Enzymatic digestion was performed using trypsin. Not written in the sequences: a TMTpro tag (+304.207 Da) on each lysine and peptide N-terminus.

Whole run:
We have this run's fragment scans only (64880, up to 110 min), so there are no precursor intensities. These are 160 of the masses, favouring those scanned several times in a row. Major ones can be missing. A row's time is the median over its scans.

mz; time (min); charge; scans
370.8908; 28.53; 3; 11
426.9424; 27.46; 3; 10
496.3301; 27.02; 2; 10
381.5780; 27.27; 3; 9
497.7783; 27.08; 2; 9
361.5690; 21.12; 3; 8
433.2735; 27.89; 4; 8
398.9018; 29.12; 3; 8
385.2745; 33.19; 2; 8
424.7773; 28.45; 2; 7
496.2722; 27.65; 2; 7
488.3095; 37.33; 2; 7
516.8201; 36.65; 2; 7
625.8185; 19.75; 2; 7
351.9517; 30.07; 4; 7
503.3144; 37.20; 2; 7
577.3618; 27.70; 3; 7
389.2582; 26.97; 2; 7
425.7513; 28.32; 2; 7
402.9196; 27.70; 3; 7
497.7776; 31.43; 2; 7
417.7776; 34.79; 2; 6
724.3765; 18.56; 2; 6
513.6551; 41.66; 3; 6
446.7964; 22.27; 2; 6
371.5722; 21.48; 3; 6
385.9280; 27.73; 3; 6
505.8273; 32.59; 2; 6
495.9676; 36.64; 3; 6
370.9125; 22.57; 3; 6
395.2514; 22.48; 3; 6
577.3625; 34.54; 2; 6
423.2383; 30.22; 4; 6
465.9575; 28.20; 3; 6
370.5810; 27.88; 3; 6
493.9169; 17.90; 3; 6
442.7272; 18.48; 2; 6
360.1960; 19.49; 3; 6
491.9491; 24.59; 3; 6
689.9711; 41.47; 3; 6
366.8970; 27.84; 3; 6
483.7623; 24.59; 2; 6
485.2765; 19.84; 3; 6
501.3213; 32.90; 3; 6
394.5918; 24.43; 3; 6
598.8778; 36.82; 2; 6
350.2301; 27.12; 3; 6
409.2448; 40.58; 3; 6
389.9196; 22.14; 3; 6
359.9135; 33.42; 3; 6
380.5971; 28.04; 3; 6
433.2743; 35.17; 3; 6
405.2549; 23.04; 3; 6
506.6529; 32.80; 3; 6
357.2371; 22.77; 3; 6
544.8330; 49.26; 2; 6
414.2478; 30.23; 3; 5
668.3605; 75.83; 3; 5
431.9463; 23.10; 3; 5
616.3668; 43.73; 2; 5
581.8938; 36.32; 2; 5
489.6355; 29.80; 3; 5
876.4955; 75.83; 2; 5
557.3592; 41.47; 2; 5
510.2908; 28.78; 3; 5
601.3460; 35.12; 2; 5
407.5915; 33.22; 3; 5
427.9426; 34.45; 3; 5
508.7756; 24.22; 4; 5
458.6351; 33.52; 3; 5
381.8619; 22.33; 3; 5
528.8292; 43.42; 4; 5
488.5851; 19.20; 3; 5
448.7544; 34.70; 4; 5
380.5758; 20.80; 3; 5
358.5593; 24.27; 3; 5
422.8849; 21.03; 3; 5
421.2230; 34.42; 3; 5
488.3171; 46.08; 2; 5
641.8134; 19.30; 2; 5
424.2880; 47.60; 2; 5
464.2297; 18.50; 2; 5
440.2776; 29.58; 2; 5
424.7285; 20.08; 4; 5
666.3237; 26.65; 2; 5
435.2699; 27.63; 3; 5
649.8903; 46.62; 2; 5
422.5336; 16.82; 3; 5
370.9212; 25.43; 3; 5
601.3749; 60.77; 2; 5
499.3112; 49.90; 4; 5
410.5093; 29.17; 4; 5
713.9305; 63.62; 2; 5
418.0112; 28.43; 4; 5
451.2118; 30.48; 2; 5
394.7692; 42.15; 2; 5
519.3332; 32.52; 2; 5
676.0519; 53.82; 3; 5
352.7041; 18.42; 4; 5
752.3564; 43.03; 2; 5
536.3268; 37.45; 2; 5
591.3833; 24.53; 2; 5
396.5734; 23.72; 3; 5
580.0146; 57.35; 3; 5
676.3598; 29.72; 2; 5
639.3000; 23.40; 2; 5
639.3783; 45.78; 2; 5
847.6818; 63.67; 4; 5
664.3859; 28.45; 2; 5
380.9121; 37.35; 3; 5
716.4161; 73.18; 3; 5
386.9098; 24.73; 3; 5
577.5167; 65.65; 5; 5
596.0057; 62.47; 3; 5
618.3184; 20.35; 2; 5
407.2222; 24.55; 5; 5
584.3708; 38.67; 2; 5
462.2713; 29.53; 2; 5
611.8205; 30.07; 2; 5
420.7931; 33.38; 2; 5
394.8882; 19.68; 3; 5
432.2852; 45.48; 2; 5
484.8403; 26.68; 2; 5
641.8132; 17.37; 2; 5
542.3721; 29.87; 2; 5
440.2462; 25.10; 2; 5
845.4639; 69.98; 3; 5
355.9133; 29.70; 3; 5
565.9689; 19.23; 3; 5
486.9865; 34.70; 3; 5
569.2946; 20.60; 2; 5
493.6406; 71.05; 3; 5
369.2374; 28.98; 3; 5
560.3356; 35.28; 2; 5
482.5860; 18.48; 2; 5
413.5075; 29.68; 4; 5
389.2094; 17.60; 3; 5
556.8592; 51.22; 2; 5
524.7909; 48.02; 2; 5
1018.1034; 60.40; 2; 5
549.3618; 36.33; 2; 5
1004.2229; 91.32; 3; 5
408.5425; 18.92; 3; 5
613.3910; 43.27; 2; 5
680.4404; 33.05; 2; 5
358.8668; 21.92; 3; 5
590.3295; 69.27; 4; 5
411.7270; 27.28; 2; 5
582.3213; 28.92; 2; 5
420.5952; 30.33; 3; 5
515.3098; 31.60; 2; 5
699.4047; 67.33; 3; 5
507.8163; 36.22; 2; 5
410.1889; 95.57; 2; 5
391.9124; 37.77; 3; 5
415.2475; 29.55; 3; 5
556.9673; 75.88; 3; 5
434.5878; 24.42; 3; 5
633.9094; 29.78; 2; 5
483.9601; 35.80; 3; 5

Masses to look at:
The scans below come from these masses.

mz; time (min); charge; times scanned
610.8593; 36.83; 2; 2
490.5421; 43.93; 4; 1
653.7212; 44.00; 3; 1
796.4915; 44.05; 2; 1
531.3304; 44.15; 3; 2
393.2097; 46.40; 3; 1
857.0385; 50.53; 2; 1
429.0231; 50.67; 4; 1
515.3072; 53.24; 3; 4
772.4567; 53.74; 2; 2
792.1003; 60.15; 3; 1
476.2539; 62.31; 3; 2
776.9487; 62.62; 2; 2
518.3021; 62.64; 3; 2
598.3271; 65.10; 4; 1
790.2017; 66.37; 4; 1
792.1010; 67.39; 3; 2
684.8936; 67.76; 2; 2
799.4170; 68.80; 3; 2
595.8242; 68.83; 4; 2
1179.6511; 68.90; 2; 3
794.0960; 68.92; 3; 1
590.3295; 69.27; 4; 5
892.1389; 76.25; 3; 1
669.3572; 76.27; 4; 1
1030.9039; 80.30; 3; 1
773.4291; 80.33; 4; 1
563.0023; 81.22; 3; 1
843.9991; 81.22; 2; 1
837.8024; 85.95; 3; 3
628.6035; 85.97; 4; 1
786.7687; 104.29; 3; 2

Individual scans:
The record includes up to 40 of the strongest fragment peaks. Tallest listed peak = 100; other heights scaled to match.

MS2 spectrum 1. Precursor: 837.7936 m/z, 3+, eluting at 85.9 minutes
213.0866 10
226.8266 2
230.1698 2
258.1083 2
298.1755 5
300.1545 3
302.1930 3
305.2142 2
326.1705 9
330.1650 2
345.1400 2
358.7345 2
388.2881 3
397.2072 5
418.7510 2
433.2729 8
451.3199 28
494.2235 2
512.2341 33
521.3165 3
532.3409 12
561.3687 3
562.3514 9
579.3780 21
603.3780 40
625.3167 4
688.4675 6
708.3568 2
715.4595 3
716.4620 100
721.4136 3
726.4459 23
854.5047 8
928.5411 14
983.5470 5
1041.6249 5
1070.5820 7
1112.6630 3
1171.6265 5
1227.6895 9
Proposed sequence: QVAIPDIADLTSEQFQK (prob. 90%)
Labelled peaks: 213.0866 (internal PD); 258.1083 (internal EQ); 300.1545 (internal DIA); 305.2142 (whole tag); 326.1705 (internal IPD); 330.1650 (internal DLT); 345.1400 (internal SEQ); 397.2072 (internal AIPD); 433.2729 (b1); 451.3199 (y1); 512.2341 (internal PDIAD); 532.3409 (b2); 561.3687 (y2-H2O); 562.3514 (y2-NH3); 579.3780 (y2); 603.3780 (b3); 625.3167 (internal PDIADL); 688.4675 (a4); 716.4620 (b4); 726.4459 (y3); 854.5047 (y4); 928.5411 (b6); 983.5470 (y5); 1041.6249 (b7); 1070.5820 (y6); 1112.6630 (b8); 1171.6265 (y7); 1227.6895 (b9)

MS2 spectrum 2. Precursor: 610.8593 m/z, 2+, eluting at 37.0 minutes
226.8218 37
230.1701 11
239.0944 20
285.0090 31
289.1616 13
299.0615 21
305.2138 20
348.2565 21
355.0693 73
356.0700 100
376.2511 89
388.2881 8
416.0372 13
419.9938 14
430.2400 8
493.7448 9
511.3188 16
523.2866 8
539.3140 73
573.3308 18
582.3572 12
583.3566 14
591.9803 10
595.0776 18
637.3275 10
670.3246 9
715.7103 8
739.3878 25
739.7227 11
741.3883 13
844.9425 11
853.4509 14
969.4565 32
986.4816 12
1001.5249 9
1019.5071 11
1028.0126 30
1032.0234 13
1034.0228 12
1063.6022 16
Proposed sequence: unassigned

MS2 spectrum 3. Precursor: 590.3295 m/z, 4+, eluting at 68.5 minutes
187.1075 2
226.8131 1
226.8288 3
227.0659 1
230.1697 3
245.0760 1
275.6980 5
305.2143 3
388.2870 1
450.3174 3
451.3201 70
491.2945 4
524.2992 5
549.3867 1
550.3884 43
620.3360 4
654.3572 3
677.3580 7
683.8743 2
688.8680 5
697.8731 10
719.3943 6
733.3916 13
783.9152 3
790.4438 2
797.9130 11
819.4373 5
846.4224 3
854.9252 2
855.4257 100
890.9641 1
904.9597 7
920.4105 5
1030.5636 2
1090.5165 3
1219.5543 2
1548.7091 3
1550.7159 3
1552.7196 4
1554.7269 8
Proposed sequence: WEGITRPYSAEDVVK (prob. 99%)
Labelled peaks: 227.0659 (internal ED-H2O); 245.0760 (internal ED); 275.6980 (y2^2); 305.2143 (whole tag); 451.3201 (y1); 491.2945 (b1); 524.2992 (b6^2); 550.3884 (y2); 620.3360 (b2); 654.3572 (b8^2); 677.3580 (b3); 688.8680 (b9-H2O^2); 697.8731 (b9^2); 733.3916 (b10^2); 790.4438 (b4); 797.9130 (b11^2); 846.4224 (b12-H2O^2); 855.4257 (b12^2); 904.9597 (b13^2); 1030.5636 (b6-NH3)

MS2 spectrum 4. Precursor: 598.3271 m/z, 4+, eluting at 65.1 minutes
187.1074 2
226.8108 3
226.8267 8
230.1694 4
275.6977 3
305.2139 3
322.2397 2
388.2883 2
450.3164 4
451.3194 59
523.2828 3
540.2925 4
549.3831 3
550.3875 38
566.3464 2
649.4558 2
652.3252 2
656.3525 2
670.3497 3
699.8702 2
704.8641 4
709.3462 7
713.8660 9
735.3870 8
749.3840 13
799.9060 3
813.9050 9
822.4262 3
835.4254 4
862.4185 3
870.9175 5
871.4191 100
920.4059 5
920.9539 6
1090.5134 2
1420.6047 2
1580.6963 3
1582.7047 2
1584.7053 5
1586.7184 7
Relative to scan 3, this peptide measures about 31.99 Da heavier. Recurring here: that scan's y1, y2 and y2^2. Shifted by that mass, divided by the ion's charge: scan 3's b1 to 523.2828, b2 to 652.3252, b3 to 709.3462, b4 to 822.4262, b6^2 to 540.2925.
Proposed sequence: W[+31.9898]EGITRPYSAEDVVK (prob. 90%)
Labelled peaks: 275.6977 (y2^2); 305.2139 (whole tag); 451.3194 (y1); 523.2828 (b1); 540.2925 (b6^2); 550.3875 (y2); 649.4558 (y3); 652.3252 (b2); 656.3525 (y9^2); 670.3497 (b8^2); 704.8641 (b9-H2O^2); 709.3462 (b3); 713.8660 (b9^2); 749.3840 (b10^2); 813.9050 (b11^2); 822.4262 (b4); 862.4185 (b12-H2O^2); 871.4191 (b12^2); 920.9539 (b13^2)

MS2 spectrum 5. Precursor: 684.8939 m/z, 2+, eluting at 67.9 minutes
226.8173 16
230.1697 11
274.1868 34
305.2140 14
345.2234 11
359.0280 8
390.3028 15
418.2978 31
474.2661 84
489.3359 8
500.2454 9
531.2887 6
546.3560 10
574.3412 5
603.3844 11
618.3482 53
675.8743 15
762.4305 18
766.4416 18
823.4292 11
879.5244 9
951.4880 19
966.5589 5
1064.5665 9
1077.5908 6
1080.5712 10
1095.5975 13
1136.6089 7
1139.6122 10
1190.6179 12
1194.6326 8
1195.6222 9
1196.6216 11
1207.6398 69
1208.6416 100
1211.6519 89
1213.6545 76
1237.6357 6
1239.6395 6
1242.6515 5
Proposed sequence: IQGYLSEVR (prob. 99%)
Labelled peaks: 274.1868 (y2); 305.2140 (whole tag); 390.3028 (a1); 418.2978 (b1); 546.3560 (b2); 766.4416 (b4); 823.4292 (y7); 879.5244 (b5); 951.4880 (y8); 966.5589 (b6); 1077.5908 (b7-H2O); 1095.5975 (b7)

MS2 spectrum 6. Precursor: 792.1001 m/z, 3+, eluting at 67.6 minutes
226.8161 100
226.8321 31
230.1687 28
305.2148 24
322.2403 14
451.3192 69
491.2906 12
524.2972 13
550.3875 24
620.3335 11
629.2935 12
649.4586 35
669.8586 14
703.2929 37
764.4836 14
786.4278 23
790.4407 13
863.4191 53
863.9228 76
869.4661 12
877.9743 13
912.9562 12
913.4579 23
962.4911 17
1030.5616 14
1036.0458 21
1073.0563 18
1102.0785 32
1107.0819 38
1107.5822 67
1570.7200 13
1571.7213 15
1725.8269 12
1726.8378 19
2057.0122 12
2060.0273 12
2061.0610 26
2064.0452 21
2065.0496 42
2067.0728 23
Against scan 3, the neutral mass is about 15.99 Da heavier. Shared peaks include that scan's b1, b2, b4, b6^2, y1 and y2. Shifted by that mass, divided by the ion's charge: that scan's b12^2 to 863.4191, b13^2 to 912.9562.
Proposed sequence: WEGITRP[+15.9949]YSAEDVVK (prob. 70%); anything else (prob. 30%)
Labelled peaks: 305.2148 (whole tag); 451.3192 (y1); 491.2906 (b1); 524.2972 (b6^2); 550.3875 (y2); 620.3335 (b2); 649.4586 (y3); 764.4836 (y4); 786.4278 (precursor-NH3^3); 790.4407 (b4); 863.4191 (b12^2); 863.9228 (b12^2 iso1); 869.4661 (y13-NH3^2); 877.9743 (y13^2); 912.9562 (b13^2); 913.4579 (b13^2 iso1); 962.4911 (b14^2); 1030.5616 (b6-NH3); 1725.8269 (b12); 1726.8378 (b12 iso1)

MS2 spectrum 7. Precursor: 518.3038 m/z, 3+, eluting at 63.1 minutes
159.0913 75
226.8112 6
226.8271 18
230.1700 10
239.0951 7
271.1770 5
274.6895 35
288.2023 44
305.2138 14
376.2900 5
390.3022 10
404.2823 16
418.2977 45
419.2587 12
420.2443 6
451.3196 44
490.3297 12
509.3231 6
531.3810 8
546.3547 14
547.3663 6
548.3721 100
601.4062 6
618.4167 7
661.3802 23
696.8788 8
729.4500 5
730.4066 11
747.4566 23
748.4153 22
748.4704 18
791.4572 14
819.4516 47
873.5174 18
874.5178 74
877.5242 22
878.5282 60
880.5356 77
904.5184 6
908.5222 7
Proposed sequence: IQDSAWPK (prob. 99%)
Labelled peaks: 159.0913 (imm. W); 274.6895 (y2^2); 305.2138 (whole tag); 390.3022 (a1); 418.2977 (b1); 451.3196 (y1); 546.3547 (b2); 548.3721 (y2); 661.3802 (b3); 730.4066 (b4-H2O); 748.4153 (b4); 791.4572 (a5); 819.4516 (b5)

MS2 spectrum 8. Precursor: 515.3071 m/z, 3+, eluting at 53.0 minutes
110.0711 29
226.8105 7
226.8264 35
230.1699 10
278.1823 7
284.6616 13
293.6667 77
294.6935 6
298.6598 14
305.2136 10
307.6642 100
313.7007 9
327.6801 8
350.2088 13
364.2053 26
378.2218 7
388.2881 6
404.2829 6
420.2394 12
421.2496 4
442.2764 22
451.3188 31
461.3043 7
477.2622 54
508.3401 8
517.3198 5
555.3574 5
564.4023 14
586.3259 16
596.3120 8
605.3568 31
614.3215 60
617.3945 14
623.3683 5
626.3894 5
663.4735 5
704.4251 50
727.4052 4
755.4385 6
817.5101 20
Proposed sequence: DGHLIVN[-17.0265]GK (prob. 75%); anything else (prob. 25%)
Labelled peaks: 110.0711 (imm. H); 298.6598 (b3-H2O^2); 305.2136 (whole tag); 307.6642 (b3^2); 364.2053 (b4^2); 420.2394 (b1); 451.3188 (y1); 477.2622 (b2); 508.3401 (y2); 586.3259 (a3); 596.3120 (b3-H2O); 605.3568 (y3); 614.3215 (b3); 704.4251 (y4); 727.4052 (b4); 817.5101 (y5)

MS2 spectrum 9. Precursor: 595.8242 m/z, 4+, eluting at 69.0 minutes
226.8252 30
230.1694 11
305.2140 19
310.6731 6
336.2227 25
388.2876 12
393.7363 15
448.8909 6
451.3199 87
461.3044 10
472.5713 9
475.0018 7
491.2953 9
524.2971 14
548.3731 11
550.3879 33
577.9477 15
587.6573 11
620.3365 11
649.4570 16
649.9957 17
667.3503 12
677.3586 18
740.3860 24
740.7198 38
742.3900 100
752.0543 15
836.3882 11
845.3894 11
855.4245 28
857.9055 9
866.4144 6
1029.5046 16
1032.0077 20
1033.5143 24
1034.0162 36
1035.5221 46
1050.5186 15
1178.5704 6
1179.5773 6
Relative to scan 3, the neutral mass is about 21.98 Da heavier. Shared peaks include that scan's b1, b2, b3, b6^2, y1 and y2. Moved by the same mass, divided by the ion's charge: scan 3's b12^2 to 866.4144.
Proposed sequence: WEGITRPYSAEDVVK plus a sodium ion in place of a proton (+21.982 Da), site not determined (prob. 90%)
Labelled peaks: 305.2140 (whole tag); 393.7363 (y4^2); 451.3199 (y1); 491.2953 (b1); 524.2971 (b6^2); 550.3879 (y2); 587.6573 (y13^3); 620.3365 (b2); 649.4570 (y3); 667.3503 (y9^2); 677.3586 (b3); 857.9055 (b12-NH3^2); 866.4144 (b12^2)

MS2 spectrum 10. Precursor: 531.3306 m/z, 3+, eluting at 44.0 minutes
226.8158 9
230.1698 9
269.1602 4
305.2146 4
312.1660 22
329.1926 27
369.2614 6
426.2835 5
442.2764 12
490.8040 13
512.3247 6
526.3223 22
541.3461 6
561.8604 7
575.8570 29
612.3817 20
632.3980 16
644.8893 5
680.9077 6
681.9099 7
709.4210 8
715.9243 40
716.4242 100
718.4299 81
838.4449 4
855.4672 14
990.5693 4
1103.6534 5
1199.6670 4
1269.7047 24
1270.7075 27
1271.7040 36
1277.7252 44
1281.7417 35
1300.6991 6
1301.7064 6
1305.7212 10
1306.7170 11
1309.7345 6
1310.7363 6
Proposed sequence: KNEAVLPGR (prob. 99%)
Labelled peaks: 305.2146 (whole tag); 312.1660 (y3-NH3); 329.1926 (y3); 369.2614 (b1^2); 426.2835 (b2^2); 442.2764 (y4); 490.8040 (b3^2); 526.3223 (b4^2); 541.3461 (y5); 575.8570 (b5^2); 612.3817 (y6); 632.3980 (b6^2); 838.4449 (y8-NH3); 855.4672 (y8)

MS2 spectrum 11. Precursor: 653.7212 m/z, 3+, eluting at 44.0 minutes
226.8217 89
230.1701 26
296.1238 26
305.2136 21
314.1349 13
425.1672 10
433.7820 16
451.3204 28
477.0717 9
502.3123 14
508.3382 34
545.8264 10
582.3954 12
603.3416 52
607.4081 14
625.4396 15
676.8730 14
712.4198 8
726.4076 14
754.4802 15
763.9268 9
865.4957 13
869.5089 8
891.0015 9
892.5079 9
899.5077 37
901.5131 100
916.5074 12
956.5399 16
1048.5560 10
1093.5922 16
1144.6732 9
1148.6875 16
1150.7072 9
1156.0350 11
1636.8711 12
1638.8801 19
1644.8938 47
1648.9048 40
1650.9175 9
Proposed sequence: EKHSDFVGK (prob. 99%)
Labelled peaks: 305.2136 (whole tag); 433.7820 (b2^2); 451.3204 (y1); 502.3123 (b3^2); 508.3382 (y2); 545.8264 (b4^2); 603.3416 (b5^2); 607.4081 (y3); 676.8730 (b6^2); 726.4076 (b7^2); 754.4802 (y4); 869.5089 (y5); 956.5399 (y6); 1093.5922 (y7)

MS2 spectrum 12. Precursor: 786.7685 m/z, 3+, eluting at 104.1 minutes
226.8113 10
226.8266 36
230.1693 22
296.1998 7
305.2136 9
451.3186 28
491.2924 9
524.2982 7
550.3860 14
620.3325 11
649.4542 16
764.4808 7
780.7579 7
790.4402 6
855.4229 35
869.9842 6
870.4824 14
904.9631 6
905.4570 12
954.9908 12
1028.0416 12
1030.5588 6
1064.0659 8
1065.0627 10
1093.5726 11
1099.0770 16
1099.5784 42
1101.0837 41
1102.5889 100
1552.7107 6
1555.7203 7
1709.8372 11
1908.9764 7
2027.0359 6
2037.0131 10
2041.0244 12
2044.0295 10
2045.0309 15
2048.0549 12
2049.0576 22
Same neutral mass as scan 3, in a different charge state, but 36 min later. Shared peaks include scan 3's b1, b2, b4, b6^2, b12^2, b13^2, y1 and y2.
Proposed sequence: WEGITRPYSAEDVVK (prob. 99%)
Labelled peaks: 305.2136 (whole tag); 451.3186 (y1); 491.2924 (b1); 524.2982 (b6^2); 550.3860 (y2); 620.3325 (b2); 649.4542 (y3); 764.4808 (y4); 780.7579 (precursor-H2O^3); 790.4402 (b4); 855.4229 (b12^2); 869.9842 (y13^2); 904.9631 (b13^2); 905.4570 (b13^2 iso1); 1030.5588 (b6-NH3); 1709.8372 (b12)

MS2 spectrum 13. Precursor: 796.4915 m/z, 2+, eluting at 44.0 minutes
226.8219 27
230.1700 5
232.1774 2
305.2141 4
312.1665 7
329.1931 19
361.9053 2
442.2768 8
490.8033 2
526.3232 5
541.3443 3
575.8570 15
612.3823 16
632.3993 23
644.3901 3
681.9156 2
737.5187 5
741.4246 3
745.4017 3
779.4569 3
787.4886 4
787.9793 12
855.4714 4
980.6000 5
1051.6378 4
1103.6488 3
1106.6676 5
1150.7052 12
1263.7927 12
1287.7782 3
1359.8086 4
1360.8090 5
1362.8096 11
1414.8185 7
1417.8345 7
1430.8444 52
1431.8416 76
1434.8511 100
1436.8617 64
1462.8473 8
Same neutral mass as scan 10, in a different charge state and at about the same time. The peaks in common include scan 10's b4^2, b5^2, b6^2, y3, y4, y5, y6 and y8.
Proposed sequence: KNEAVLPGR (prob. 99%)
Labelled peaks: 305.2141 (whole tag); 312.1665 (y3-NH3); 329.1931 (y3); 442.2768 (y4); 526.3232 (b4^2); 541.3443 (y5); 575.8570 (b5^2); 612.3823 (y6); 632.3993 (b6^2); 737.5187 (b1); 741.4246 (y7); 787.4886 (precursor-H2O^2); 787.9793 (precursor-NH3^2); 855.4714 (y8); 980.6000 (b3); 1051.6378 (b4); 1150.7052 (b5); 1263.7927 (b6)

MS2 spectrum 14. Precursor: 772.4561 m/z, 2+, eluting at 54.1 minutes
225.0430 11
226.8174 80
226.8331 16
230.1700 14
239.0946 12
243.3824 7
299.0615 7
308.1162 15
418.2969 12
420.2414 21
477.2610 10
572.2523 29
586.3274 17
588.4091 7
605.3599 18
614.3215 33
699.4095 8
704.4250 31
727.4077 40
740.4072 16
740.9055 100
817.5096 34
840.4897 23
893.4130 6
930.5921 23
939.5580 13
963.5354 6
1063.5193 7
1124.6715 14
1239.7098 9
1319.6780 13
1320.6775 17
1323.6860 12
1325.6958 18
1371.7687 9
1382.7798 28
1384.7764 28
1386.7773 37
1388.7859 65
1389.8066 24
Proposed sequence: DGHLIVN[-17.0265]GK (prob. 75%); anything else (prob. 25%)
Labelled peaks: 420.2414 (b1); 477.2610 (b2); 586.3274 (a3); 605.3599 (y3); 614.3215 (b3); 699.4095 (a4); 704.4250 (y4); 727.4077 (b4); 817.5096 (y5); 840.4897 (b5); 930.5921 (y6); 939.5580 (b6); 1124.6715 (y8)

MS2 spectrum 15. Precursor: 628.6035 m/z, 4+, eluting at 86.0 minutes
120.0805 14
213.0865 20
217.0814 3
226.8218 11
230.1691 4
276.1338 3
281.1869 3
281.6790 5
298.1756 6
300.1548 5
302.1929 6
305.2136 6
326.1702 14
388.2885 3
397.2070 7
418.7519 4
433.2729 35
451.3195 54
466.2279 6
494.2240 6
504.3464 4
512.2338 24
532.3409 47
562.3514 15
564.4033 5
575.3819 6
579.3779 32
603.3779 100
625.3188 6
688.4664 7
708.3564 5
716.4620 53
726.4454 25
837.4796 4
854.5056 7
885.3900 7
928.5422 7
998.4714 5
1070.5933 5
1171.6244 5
The same neutral mass as scan 1, at another charge and at about the same time. The peaks in common include scan 1's b3, b4, b6, y1, y2, y3, y4 and y7.
Proposed sequence: QVAIPDIADLTSEQFQK (prob. 99%)
Labelled peaks: 120.0805 (imm. F); 213.0865 (internal PD); 217.0814 (internal SE); 276.1338 (internal QF); 281.6790 (y2-NH3^2); 300.1548 (internal DIA); 305.2136 (whole tag); 326.1702 (internal IPD); 397.2070 (internal AIPD); 433.2729 (b1); 451.3195 (y1); 504.3464 (a2); 512.2338 (internal PDIAD); 532.3409 (b2); 562.3514 (y2-NH3); 575.3819 (a3); 579.3779 (y2); 603.3779 (b3); 625.3188 (internal PDIADL); 688.4664 (a4); 716.4620 (b4); 726.4454 (y3); 837.4796 (y4-NH3); 854.5056 (y4); 928.5422 (b6); 1171.6244 (y7)

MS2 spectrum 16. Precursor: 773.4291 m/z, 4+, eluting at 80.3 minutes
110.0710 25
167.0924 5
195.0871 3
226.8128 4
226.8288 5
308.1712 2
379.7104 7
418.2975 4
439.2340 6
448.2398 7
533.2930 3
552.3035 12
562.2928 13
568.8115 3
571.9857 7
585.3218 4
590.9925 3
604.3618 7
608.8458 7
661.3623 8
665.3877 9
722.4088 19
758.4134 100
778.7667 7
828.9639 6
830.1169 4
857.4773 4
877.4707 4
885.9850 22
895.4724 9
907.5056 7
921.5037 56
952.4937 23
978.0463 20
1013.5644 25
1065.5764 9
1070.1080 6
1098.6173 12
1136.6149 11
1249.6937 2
Proposed sequence: IGEIRDDILNVNGGAIALGHPVGATGTR (prob. 99%)
Labelled peaks: 110.0710 (imm. H); 167.0924 (internal GH-CO); 195.0871 (internal GH); 308.1712 (internal LGH); 379.7104 (y8^2); 418.2975 (b1); 439.2340 (y9-H2O^2); 448.2398 (y9^2); 533.2930 (y11^2); 552.3035 (b7^2); 562.2928 (y6); 568.8115 (y12^2); 604.3618 (b3); 608.8458 (b8^2); 661.3623 (y7); 665.3877 (b9^2); 722.4088 (b10^2); 758.4134 (y8); 828.9639 (b12^2); 857.4773 (b13^2); 877.4707 (y9-H2O); 885.9850 (b14^2); 895.4724 (y9); 921.5037 (b15^2); 952.4937 (y10); 978.0463 (b16^2); 1013.5644 (b17^2); 1065.5764 (y11); 1070.1080 (b18^2); 1098.6173 (b19^2); 1136.6149 (y12); 1249.6937 (y13)

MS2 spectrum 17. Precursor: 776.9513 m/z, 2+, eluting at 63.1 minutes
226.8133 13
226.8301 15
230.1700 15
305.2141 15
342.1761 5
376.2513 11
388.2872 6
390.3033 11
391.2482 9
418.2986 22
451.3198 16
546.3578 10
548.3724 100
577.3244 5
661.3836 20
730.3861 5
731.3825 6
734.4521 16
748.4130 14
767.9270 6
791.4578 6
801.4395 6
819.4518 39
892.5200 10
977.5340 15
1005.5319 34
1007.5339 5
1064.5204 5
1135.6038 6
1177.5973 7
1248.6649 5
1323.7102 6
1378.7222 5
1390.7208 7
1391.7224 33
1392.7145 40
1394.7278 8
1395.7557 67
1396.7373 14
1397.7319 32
Same neutral mass as scan 7, in a different charge state and at about the same time. Recurring here: scan 7's b1, b2, b3, b4, b5, y1 and y2.
Proposed sequence: IQDSAWPK (prob. 99%)
Labelled peaks: 305.2141 (whole tag); 390.3033 (a1); 418.2986 (b1); 451.3198 (y1); 546.3578 (b2); 548.3724 (y2); 661.3836 (b3); 731.3825 (b4-NH3); 734.4521 (y3); 748.4130 (b4); 791.4578 (a5); 801.4395 (b5-H2O); 819.4518 (b5); 892.5200 (y5); 977.5340 (a6); 1005.5319 (b6); 1135.6038 (y7)

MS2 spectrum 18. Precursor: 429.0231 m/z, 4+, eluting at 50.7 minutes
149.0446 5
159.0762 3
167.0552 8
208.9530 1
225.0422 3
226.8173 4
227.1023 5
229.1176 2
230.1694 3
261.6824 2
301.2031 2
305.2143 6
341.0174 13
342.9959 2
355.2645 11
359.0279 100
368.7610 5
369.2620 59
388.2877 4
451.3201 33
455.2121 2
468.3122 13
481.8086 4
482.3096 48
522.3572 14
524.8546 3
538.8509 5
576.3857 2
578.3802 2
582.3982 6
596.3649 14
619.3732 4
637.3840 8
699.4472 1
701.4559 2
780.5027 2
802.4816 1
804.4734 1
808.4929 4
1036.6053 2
Proposed sequence: KPELDAK (prob. 99%)
Labelled peaks: 227.1023 (internal PE); 229.1176 (internal LD); 261.6824 (y2^2); 305.2143 (whole tag); 369.2620 (b1^2); 451.3201 (y1); 455.2121 (internal PELD); 482.3096 (b3^2); 522.3572 (y2); 538.8509 (b4^2); 596.3649 (b5^2); 619.3732 (y3-H2O); 637.3840 (y3)

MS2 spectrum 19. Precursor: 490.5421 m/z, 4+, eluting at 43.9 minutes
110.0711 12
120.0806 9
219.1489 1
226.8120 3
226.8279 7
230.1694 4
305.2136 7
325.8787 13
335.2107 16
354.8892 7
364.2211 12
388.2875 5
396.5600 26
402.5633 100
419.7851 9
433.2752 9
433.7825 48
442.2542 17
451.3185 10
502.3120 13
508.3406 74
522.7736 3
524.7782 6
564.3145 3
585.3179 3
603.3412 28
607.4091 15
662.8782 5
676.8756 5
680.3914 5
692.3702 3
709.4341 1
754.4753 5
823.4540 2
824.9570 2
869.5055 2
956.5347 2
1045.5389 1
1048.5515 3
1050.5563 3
The same neutral mass as scan 11, in a different charge state and at about the same time. The peaks in common include scan 11's b5^2, b6^2, y1, y2, y3, y4, y5 and y6.
Proposed sequence: EKHSDFVGK (prob. 99%)
Labelled peaks: 110.0711 (imm. H); 120.0806 (imm. F); 305.2136 (whole tag); 335.2107 (b3^3); 364.2211 (b4^3); 402.5633 (b5^3); 433.7825 (b2^2); 451.3185 (y1); 502.3120 (b3^2); 508.3406 (y2); 603.3412 (b5^2); 607.4091 (y3); 676.8756 (b6^2); 754.4753 (y4); 869.5055 (y5); 956.5347 (y6)

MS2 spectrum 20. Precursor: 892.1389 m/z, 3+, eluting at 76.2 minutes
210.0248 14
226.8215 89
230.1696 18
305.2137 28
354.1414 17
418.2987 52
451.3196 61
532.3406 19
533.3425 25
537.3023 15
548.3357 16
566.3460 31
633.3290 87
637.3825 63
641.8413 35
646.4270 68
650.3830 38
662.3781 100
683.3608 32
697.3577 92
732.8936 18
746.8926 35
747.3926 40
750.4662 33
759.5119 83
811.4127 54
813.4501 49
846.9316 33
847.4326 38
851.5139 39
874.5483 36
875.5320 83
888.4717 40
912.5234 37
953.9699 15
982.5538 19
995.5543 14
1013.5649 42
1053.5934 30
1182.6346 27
Proposed sequence: TMIYVTHDQVEAMTLADK (prob. 99%)
Labelled peaks: 305.2137 (whole tag); 354.1414 (internal THD); 451.3196 (y1); 537.3023 (b2); 548.3357 (y2-H2O); 566.3460 (y2); 633.3290 (b8^2); 637.3825 (y3); 650.3830 (b3); 697.3577 (b9^2); 746.8926 (b10^2); 747.3926 (b10^2 iso1); 750.4662 (y4); 811.4127 (b11^2); 813.4501 (b4); 846.9316 (b12^2); 847.4326 (b12^2 iso1); 851.5139 (y5); 912.5234 (b5); 953.9699 (b14-H2O^2); 982.5538 (y6); 995.5543 (b6-H2O); 1013.5649 (b6); 1053.5934 (y7); 1182.6346 (y8)

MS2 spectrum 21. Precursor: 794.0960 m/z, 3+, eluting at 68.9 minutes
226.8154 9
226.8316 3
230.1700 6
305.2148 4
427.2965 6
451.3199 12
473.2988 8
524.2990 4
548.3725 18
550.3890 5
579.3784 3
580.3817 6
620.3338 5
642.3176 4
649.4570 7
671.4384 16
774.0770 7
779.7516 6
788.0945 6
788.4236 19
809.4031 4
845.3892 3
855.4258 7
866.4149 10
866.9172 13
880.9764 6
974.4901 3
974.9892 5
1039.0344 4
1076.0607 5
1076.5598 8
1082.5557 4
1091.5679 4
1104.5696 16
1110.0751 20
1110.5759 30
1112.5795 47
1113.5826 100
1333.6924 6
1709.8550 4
Proposed sequence: WEGITRPYSAEDVVK with a sodium ion in place of a proton (+21.982 Da); the site is not settled (prob. 40%); anything else (prob. 60%)
Labelled peaks: 305.2148 (whole tag); 451.3199 (y1); 524.2990 (b6^2); 550.3890 (y2); 620.3338 (b2); 649.4570 (y3); 788.0945 (precursor-H2O^3); 788.4236 (precursor-NH3^3); 866.4149 (b12^2); 866.9172 (b12^2 iso1); 880.9764 (y13^2); 1333.6924 (y9)

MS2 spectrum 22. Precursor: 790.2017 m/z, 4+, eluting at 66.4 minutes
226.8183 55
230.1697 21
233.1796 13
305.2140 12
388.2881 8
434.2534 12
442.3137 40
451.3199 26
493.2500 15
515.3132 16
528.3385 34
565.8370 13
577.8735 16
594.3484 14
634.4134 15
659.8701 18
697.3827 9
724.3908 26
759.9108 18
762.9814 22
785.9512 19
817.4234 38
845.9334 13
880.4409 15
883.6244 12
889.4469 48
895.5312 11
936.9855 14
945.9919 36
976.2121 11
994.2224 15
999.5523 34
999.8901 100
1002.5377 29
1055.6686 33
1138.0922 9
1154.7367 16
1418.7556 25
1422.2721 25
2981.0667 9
Proposed sequence: EKYTGMEADGSLLVGDKK (prob. 99%)
Labelled peaks: 305.2140 (whole tag); 434.2534 (b1); 442.3137 (y2^2); 451.3199 (y1); 515.3132 (b3^2); 528.3385 (y4^2); 565.8370 (b4^2); 577.8735 (y5^2); 594.3484 (b5^2); 634.4134 (y6^2); 659.8701 (b6^2); 724.3908 (b7^2); 759.9108 (b8^2); 762.9814 (y9^2); 785.9512 (precursor-NH3^4); 817.4234 (b9^2); 845.9334 (b10^2); 880.4409 (b11-H2O^2); 883.6244 (y2); 889.4469 (b11^2); 936.9855 (b12-H2O^2); 945.9919 (b12^2); 1002.5377 (b13^2); 1055.6686 (y4); 1138.0922 (b16^2); 1154.7367 (y5)

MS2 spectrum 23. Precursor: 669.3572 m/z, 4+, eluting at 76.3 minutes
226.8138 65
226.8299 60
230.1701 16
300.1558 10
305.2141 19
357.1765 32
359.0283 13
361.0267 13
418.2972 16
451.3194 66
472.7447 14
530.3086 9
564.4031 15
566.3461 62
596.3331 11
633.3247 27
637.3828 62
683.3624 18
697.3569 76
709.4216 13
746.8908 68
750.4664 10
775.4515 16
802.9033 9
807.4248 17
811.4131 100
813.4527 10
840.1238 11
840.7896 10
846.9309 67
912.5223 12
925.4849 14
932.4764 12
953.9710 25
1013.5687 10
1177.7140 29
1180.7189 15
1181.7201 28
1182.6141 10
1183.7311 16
Same neutral mass as scan 20, in a different charge state and at about the same time. Recurring here: that scan's b9^2, b10^2, b11^2, b12^2, y1, y2, y3 and y4.
Proposed sequence: TMIYVTHDQVEAMTLADK (prob. 99%)
Labelled peaks: 300.1558 (internal VEA); 305.2141 (whole tag); 357.1765 (internal QVE); 451.3194 (y1); 566.3461 (y2); 633.3247 (b8^2); 637.3828 (y3); 697.3569 (b9^2); 746.8908 (b10^2); 750.4664 (y4); 802.9033 (b11-NH3^2); 811.4131 (b11^2); 813.4527 (b4); 846.9309 (b12^2); 912.5223 (b5); 953.9710 (b14-H2O^2); 1013.5687 (b6)

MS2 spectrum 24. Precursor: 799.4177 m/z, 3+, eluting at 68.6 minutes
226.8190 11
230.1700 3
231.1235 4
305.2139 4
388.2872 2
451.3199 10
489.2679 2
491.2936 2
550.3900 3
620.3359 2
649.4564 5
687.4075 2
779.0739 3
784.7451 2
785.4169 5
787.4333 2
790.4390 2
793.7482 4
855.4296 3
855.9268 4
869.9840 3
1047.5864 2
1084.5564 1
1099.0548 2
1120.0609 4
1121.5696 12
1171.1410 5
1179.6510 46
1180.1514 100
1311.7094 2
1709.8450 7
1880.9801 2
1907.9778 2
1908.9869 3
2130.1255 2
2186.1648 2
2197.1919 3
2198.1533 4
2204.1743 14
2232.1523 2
Proposed sequence: no peptide assigned

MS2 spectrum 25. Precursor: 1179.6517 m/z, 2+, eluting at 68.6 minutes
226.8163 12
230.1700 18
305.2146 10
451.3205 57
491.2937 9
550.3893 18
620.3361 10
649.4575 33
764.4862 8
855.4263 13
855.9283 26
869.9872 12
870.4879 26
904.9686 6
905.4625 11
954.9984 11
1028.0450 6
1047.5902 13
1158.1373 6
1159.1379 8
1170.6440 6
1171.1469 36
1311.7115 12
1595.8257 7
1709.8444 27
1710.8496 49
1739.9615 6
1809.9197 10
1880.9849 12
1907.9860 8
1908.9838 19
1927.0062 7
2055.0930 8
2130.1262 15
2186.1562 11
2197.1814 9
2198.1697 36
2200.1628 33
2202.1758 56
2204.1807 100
Same neutral mass as scan 3, in a different charge state and at about the same time. The peaks in common include scan 3's b1, b2, b12^2, b13^2, y1 and y2.
Proposed sequence: WEGITRPYSAEDVVK (prob. 99%)
Labelled peaks: 305.2146 (whole tag); 451.3205 (y1); 491.2937 (b1); 550.3893 (y2); 620.3361 (b2); 649.4575 (y3); 764.4862 (y4); 855.4263 (b12^2); 855.9283 (b12^2 iso1); 869.9872 (y13^2); 904.9686 (b13^2); 905.4625 (b13^2 iso1); 1047.5902 (b6); 1170.6440 (precursor-H2O^2); 1171.1469 (precursor-NH3^2); 1311.7115 (y9); 1709.8444 (b12); 1710.8496 (b12 iso1); 1907.9860 (b14); 1908.9838 (b14 iso1)

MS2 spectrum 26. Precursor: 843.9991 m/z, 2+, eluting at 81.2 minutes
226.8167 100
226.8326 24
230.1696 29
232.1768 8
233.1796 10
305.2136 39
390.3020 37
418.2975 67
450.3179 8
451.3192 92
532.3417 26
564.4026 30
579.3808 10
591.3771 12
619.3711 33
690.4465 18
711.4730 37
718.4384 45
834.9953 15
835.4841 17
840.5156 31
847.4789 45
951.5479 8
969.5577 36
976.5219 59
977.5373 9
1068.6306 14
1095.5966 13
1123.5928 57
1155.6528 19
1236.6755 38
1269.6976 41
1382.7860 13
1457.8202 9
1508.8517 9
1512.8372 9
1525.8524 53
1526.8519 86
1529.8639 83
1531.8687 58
Proposed sequence: INSVEEFIK (prob. 99%)
Labelled peaks: 305.2136 (whole tag); 390.3020 (a1); 418.2975 (b1); 451.3192 (y1); 532.3417 (b2); 564.4026 (y2); 591.3771 (a3); 619.3711 (b3); 690.4465 (a4); 711.4730 (y3); 718.4384 (b4); 834.9953 (precursor-H2O^2); 835.4841 (precursor-NH3^2); 840.5156 (y4); 847.4789 (b5); 951.5479 (y5-H2O); 969.5577 (y5); 976.5219 (b6); 1068.6306 (y6); 1095.5966 (a7); 1123.5928 (b7); 1155.6528 (y7); 1236.6755 (b8); 1269.6976 (y8)

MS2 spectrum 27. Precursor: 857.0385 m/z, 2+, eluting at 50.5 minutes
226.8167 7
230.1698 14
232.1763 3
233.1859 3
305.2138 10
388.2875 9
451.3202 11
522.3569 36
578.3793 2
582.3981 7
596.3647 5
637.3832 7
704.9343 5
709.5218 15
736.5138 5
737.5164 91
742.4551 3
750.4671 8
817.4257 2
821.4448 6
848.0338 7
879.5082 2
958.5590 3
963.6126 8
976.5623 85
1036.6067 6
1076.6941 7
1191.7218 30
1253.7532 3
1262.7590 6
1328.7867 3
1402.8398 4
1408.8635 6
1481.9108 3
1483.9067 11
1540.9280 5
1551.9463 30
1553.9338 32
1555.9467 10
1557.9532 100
The same neutral mass as scan 18, at another charge and at about the same time. Shared peaks include that scan's b5^2, y1, y2 and y3.
Proposed sequence: KPELDAK (prob. 99%)
Labelled peaks: 305.2138 (whole tag); 451.3202 (y1); 522.3569 (y2); 596.3647 (b5^2); 637.3832 (y3); 709.5218 (a1); 737.5164 (b1); 750.4671 (y4); 848.0338 (precursor-H2O^2); 879.5082 (y5); 958.5590 (y6-H2O); 963.6126 (b3); 976.5623 (y6); 1076.6941 (b4); 1191.7218 (b5); 1262.7590 (b6)

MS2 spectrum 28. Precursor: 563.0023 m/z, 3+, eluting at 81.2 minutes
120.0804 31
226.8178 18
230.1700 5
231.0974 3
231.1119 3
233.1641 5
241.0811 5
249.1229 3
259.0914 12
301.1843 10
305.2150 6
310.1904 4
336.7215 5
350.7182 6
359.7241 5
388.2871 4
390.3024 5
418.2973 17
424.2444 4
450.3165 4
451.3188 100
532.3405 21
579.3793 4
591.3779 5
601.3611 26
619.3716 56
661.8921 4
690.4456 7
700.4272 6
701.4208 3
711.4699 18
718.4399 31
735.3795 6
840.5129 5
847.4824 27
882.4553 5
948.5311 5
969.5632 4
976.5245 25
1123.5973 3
The same neutral mass as scan 26, at another charge and at about the same time. Shared peaks include that scan's b4, b5, b6, b7, y1, y3, y4 and y5.
Proposed sequence: INSVEEFIK (prob. 99%)
Labelled peaks: 120.0804 (imm. F); 231.0974 (internal EE-CO); 241.0811 (internal EE-H2O); 259.0914 (internal EE); 305.2150 (whole tag); 390.3024 (a1); 418.2973 (b1); 451.3188 (y1); 532.3405 (b2); 591.3779 (a3); 601.3611 (b3-H2O); 619.3716 (b3); 690.4456 (a4); 700.4272 (b4-H2O); 711.4699 (y3); 718.4399 (b4); 840.5129 (y4); 847.4824 (b5); 948.5311 (a6); 969.5632 (y5); 976.5245 (b6); 1123.5973 (b7)

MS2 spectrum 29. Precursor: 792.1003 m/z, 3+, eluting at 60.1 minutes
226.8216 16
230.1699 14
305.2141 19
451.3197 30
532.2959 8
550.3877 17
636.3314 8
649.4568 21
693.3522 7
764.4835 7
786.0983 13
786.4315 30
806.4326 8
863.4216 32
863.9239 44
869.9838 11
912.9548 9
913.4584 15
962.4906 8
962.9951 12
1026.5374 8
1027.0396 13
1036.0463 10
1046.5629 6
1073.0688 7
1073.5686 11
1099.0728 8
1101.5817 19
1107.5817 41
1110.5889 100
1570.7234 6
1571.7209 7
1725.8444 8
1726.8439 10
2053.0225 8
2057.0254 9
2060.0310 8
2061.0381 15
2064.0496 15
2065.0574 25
Relative to scan 3, the neutral mass is about 15.99 Da heavier. Shared peaks include scan 3's y1 and y2. Shifted by that mass, divided by the ion's charge: scan 3's b2 to 636.3314, b3 to 693.3522, b4 to 806.4326, b6^2 to 532.2959, b12^2 to 863.4216.
Proposed sequence: W[+15.9949]EGITRPYSAEDVVK (prob. 75%); anything else (prob. 25%)
Labelled peaks: 305.2141 (whole tag); 451.3197 (y1); 532.2959 (b6^2); 550.3877 (y2); 636.3314 (b2); 649.4568 (y3); 693.3522 (b3); 764.4835 (y4); 786.0983 (precursor-H2O^3); 786.4315 (precursor-NH3^3); 806.4326 (b4); 863.4216 (b12^2); 863.9239 (b12^2 iso1); 869.9838 (y13^2); 912.9548 (b13^2); 913.4584 (b13^2 iso1); 962.4906 (b14^2); 962.9951 (b14^2 iso1); 1046.5629 (b6-NH3); 1725.8444 (b12); 1726.8439 (b12 iso1)

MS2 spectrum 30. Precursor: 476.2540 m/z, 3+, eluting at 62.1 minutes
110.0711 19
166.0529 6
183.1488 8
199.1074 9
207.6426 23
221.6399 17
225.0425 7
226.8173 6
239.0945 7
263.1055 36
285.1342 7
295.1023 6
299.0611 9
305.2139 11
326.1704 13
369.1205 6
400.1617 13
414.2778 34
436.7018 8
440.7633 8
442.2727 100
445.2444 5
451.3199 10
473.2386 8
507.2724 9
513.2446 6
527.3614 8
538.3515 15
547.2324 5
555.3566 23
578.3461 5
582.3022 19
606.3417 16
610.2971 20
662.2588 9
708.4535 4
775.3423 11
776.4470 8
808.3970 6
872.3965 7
Proposed sequence: HLPLDFHPM[+15.9949] (prob. 98%)
Labelled peaks: 110.0711 (imm. H); 166.0529 (y1); 199.1074 (y2-CH4SO); 221.6399 (b1^2); 263.1055 (y2); 285.1342 (internal FH); 305.2139 (whole tag); 326.1704 (internal PLD); 400.1617 (y3); 414.2778 (a1); 436.7018 (y7^2); 440.7633 (b5^2); 442.2727 (b1); 473.2386 (internal PLDF); 513.2446 (internal LDFH); 527.3614 (a2); 547.2324 (y4); 555.3566 (b2); 610.2971 (internal PLDFH); 662.2588 (y5); 775.3423 (y6); 808.3970 (y7-CH4SO); 872.3965 (y7)

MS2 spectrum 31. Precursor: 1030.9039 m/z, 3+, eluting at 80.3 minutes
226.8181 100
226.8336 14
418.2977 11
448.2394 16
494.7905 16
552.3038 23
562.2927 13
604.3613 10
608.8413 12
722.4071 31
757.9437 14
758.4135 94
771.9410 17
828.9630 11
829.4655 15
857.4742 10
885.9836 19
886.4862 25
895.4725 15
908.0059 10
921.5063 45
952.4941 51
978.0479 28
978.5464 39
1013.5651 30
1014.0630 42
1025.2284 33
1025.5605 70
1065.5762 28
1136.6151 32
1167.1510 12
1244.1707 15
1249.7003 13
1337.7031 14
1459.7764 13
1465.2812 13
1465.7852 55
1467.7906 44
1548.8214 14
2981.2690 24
Same neutral mass as scan 16, in a different charge state and at about the same time. Recurring here: scan 16's y6, y8, y9, y9^2, y10, y11, y12 and y13.
Proposed sequence: IGEIRDDILNVNGGAIALGHPVGATGTR (prob. 99%)
Labelled peaks: 418.2977 (b1); 448.2394 (y9^2); 494.7905 (b6^2); 552.3038 (b7^2); 562.2927 (y6); 604.3613 (b3); 608.8413 (b8^2); 722.4071 (b10^2); 758.4135 (y8); 771.9410 (b11^2); 828.9630 (b12^2); 829.4655 (b12^2 iso1); 857.4742 (b13^2); 885.9836 (b14^2); 886.4862 (b14^2 iso1); 895.4725 (y9); 921.5063 (b15^2); 952.4941 (y10); 978.0479 (b16^2); 978.5464 (b16^2 iso1); 1013.5651 (b17^2); 1014.0630 (b17^2 iso1); 1025.2284 (precursor-NH3^3); 1025.5605 (precursor-NH3^3 iso1); 1065.5762 (y11); 1136.6151 (y12); 1167.1510 (b20^2); 1244.1707 (y25^2); 1249.7003 (y13); 1548.8214 (y17)

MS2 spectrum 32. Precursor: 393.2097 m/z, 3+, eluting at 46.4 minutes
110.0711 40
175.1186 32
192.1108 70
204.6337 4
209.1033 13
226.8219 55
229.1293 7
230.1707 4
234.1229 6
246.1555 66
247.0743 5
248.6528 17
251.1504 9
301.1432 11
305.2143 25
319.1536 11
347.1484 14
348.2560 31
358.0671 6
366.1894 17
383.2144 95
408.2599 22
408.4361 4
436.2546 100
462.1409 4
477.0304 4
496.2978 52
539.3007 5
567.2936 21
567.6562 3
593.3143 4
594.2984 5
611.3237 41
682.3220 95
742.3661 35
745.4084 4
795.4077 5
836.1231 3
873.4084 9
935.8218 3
Proposed sequence: MMDLHAR (prob. 99%)
Labelled peaks: 110.0711 (imm. H); 175.1186 (y1); 192.1108 (y3^2); 209.1033 (internal HA); 229.1293 (y2-NH3); 246.1555 (y2); 247.0743 (internal MD); 248.6528 (y4^2); 251.1504 (internal LH); 305.2143 (whole tag); 366.1894 (y3-NH3); 383.2144 (y3); 408.2599 (a1); 436.2546 (b1); 496.2978 (y4); 539.3007 (a2); 567.2936 (b2); 593.3143 (y5-H2O); 594.2984 (y5-NH3); 611.3237 (y5); 682.3220 (b3); 742.3661 (y6); 795.4077 (b4)

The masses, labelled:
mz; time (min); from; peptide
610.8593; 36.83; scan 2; unlabelled
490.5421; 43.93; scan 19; EKHSDFVGK
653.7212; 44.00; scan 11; EKHSDFVGK
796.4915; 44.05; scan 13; KNEAVLPGR
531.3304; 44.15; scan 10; KNEAVLPGR
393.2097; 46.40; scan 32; MMDLHAR
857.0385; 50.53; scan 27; KPELDAK
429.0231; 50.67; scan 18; KPELDAK
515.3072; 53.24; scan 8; DGHLIVN[-17.0265]GK (uncertain)
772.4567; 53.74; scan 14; DGHLIVN[-17.0265]GK (uncertain)
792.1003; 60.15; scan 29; W[+15.9949]EGITRPYSAEDVVK (uncertain)
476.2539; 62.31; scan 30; HLPLDFHPM[+15.9949]
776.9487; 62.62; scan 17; IQDSAWPK
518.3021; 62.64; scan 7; IQDSAWPK
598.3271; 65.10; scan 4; W[+31.9898]EGITRPYSAEDVVK
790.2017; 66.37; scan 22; EKYTGMEADGSLLVGDKK
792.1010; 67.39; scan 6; WEGITRP[+15.9949]YSAEDVVK (uncertain)
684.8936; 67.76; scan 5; IQGYLSEVR
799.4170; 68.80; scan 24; unlabelled
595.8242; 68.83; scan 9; WEGITRPYSAEDVVK with a sodium ion in place of a proton (+21.982 Da) (unlocalised)
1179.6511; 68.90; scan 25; WEGITRPYSAEDVVK
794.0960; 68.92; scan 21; WEGITRPYSAEDVVK and a sodium ion in place of a proton (+21.982 Da), position not fixed by the fragments (only a guess)
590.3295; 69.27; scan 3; WEGITRPYSAEDVVK
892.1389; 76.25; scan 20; TMIYVTHDQVEAMTLADK
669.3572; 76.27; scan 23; TMIYVTHDQVEAMTLADK
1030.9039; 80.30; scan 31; IGEIRDDILNVNGGAIALGHPVGATGTR
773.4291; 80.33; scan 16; IGEIRDDILNVNGGAIALGHPVGATGTR
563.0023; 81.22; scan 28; INSVEEFIK
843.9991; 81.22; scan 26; INSVEEFIK
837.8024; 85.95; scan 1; QVAIPDIADLTSEQFQK
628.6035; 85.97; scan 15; QVAIPDIADLTSEQFQK
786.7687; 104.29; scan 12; WEGITRPYSAEDVVK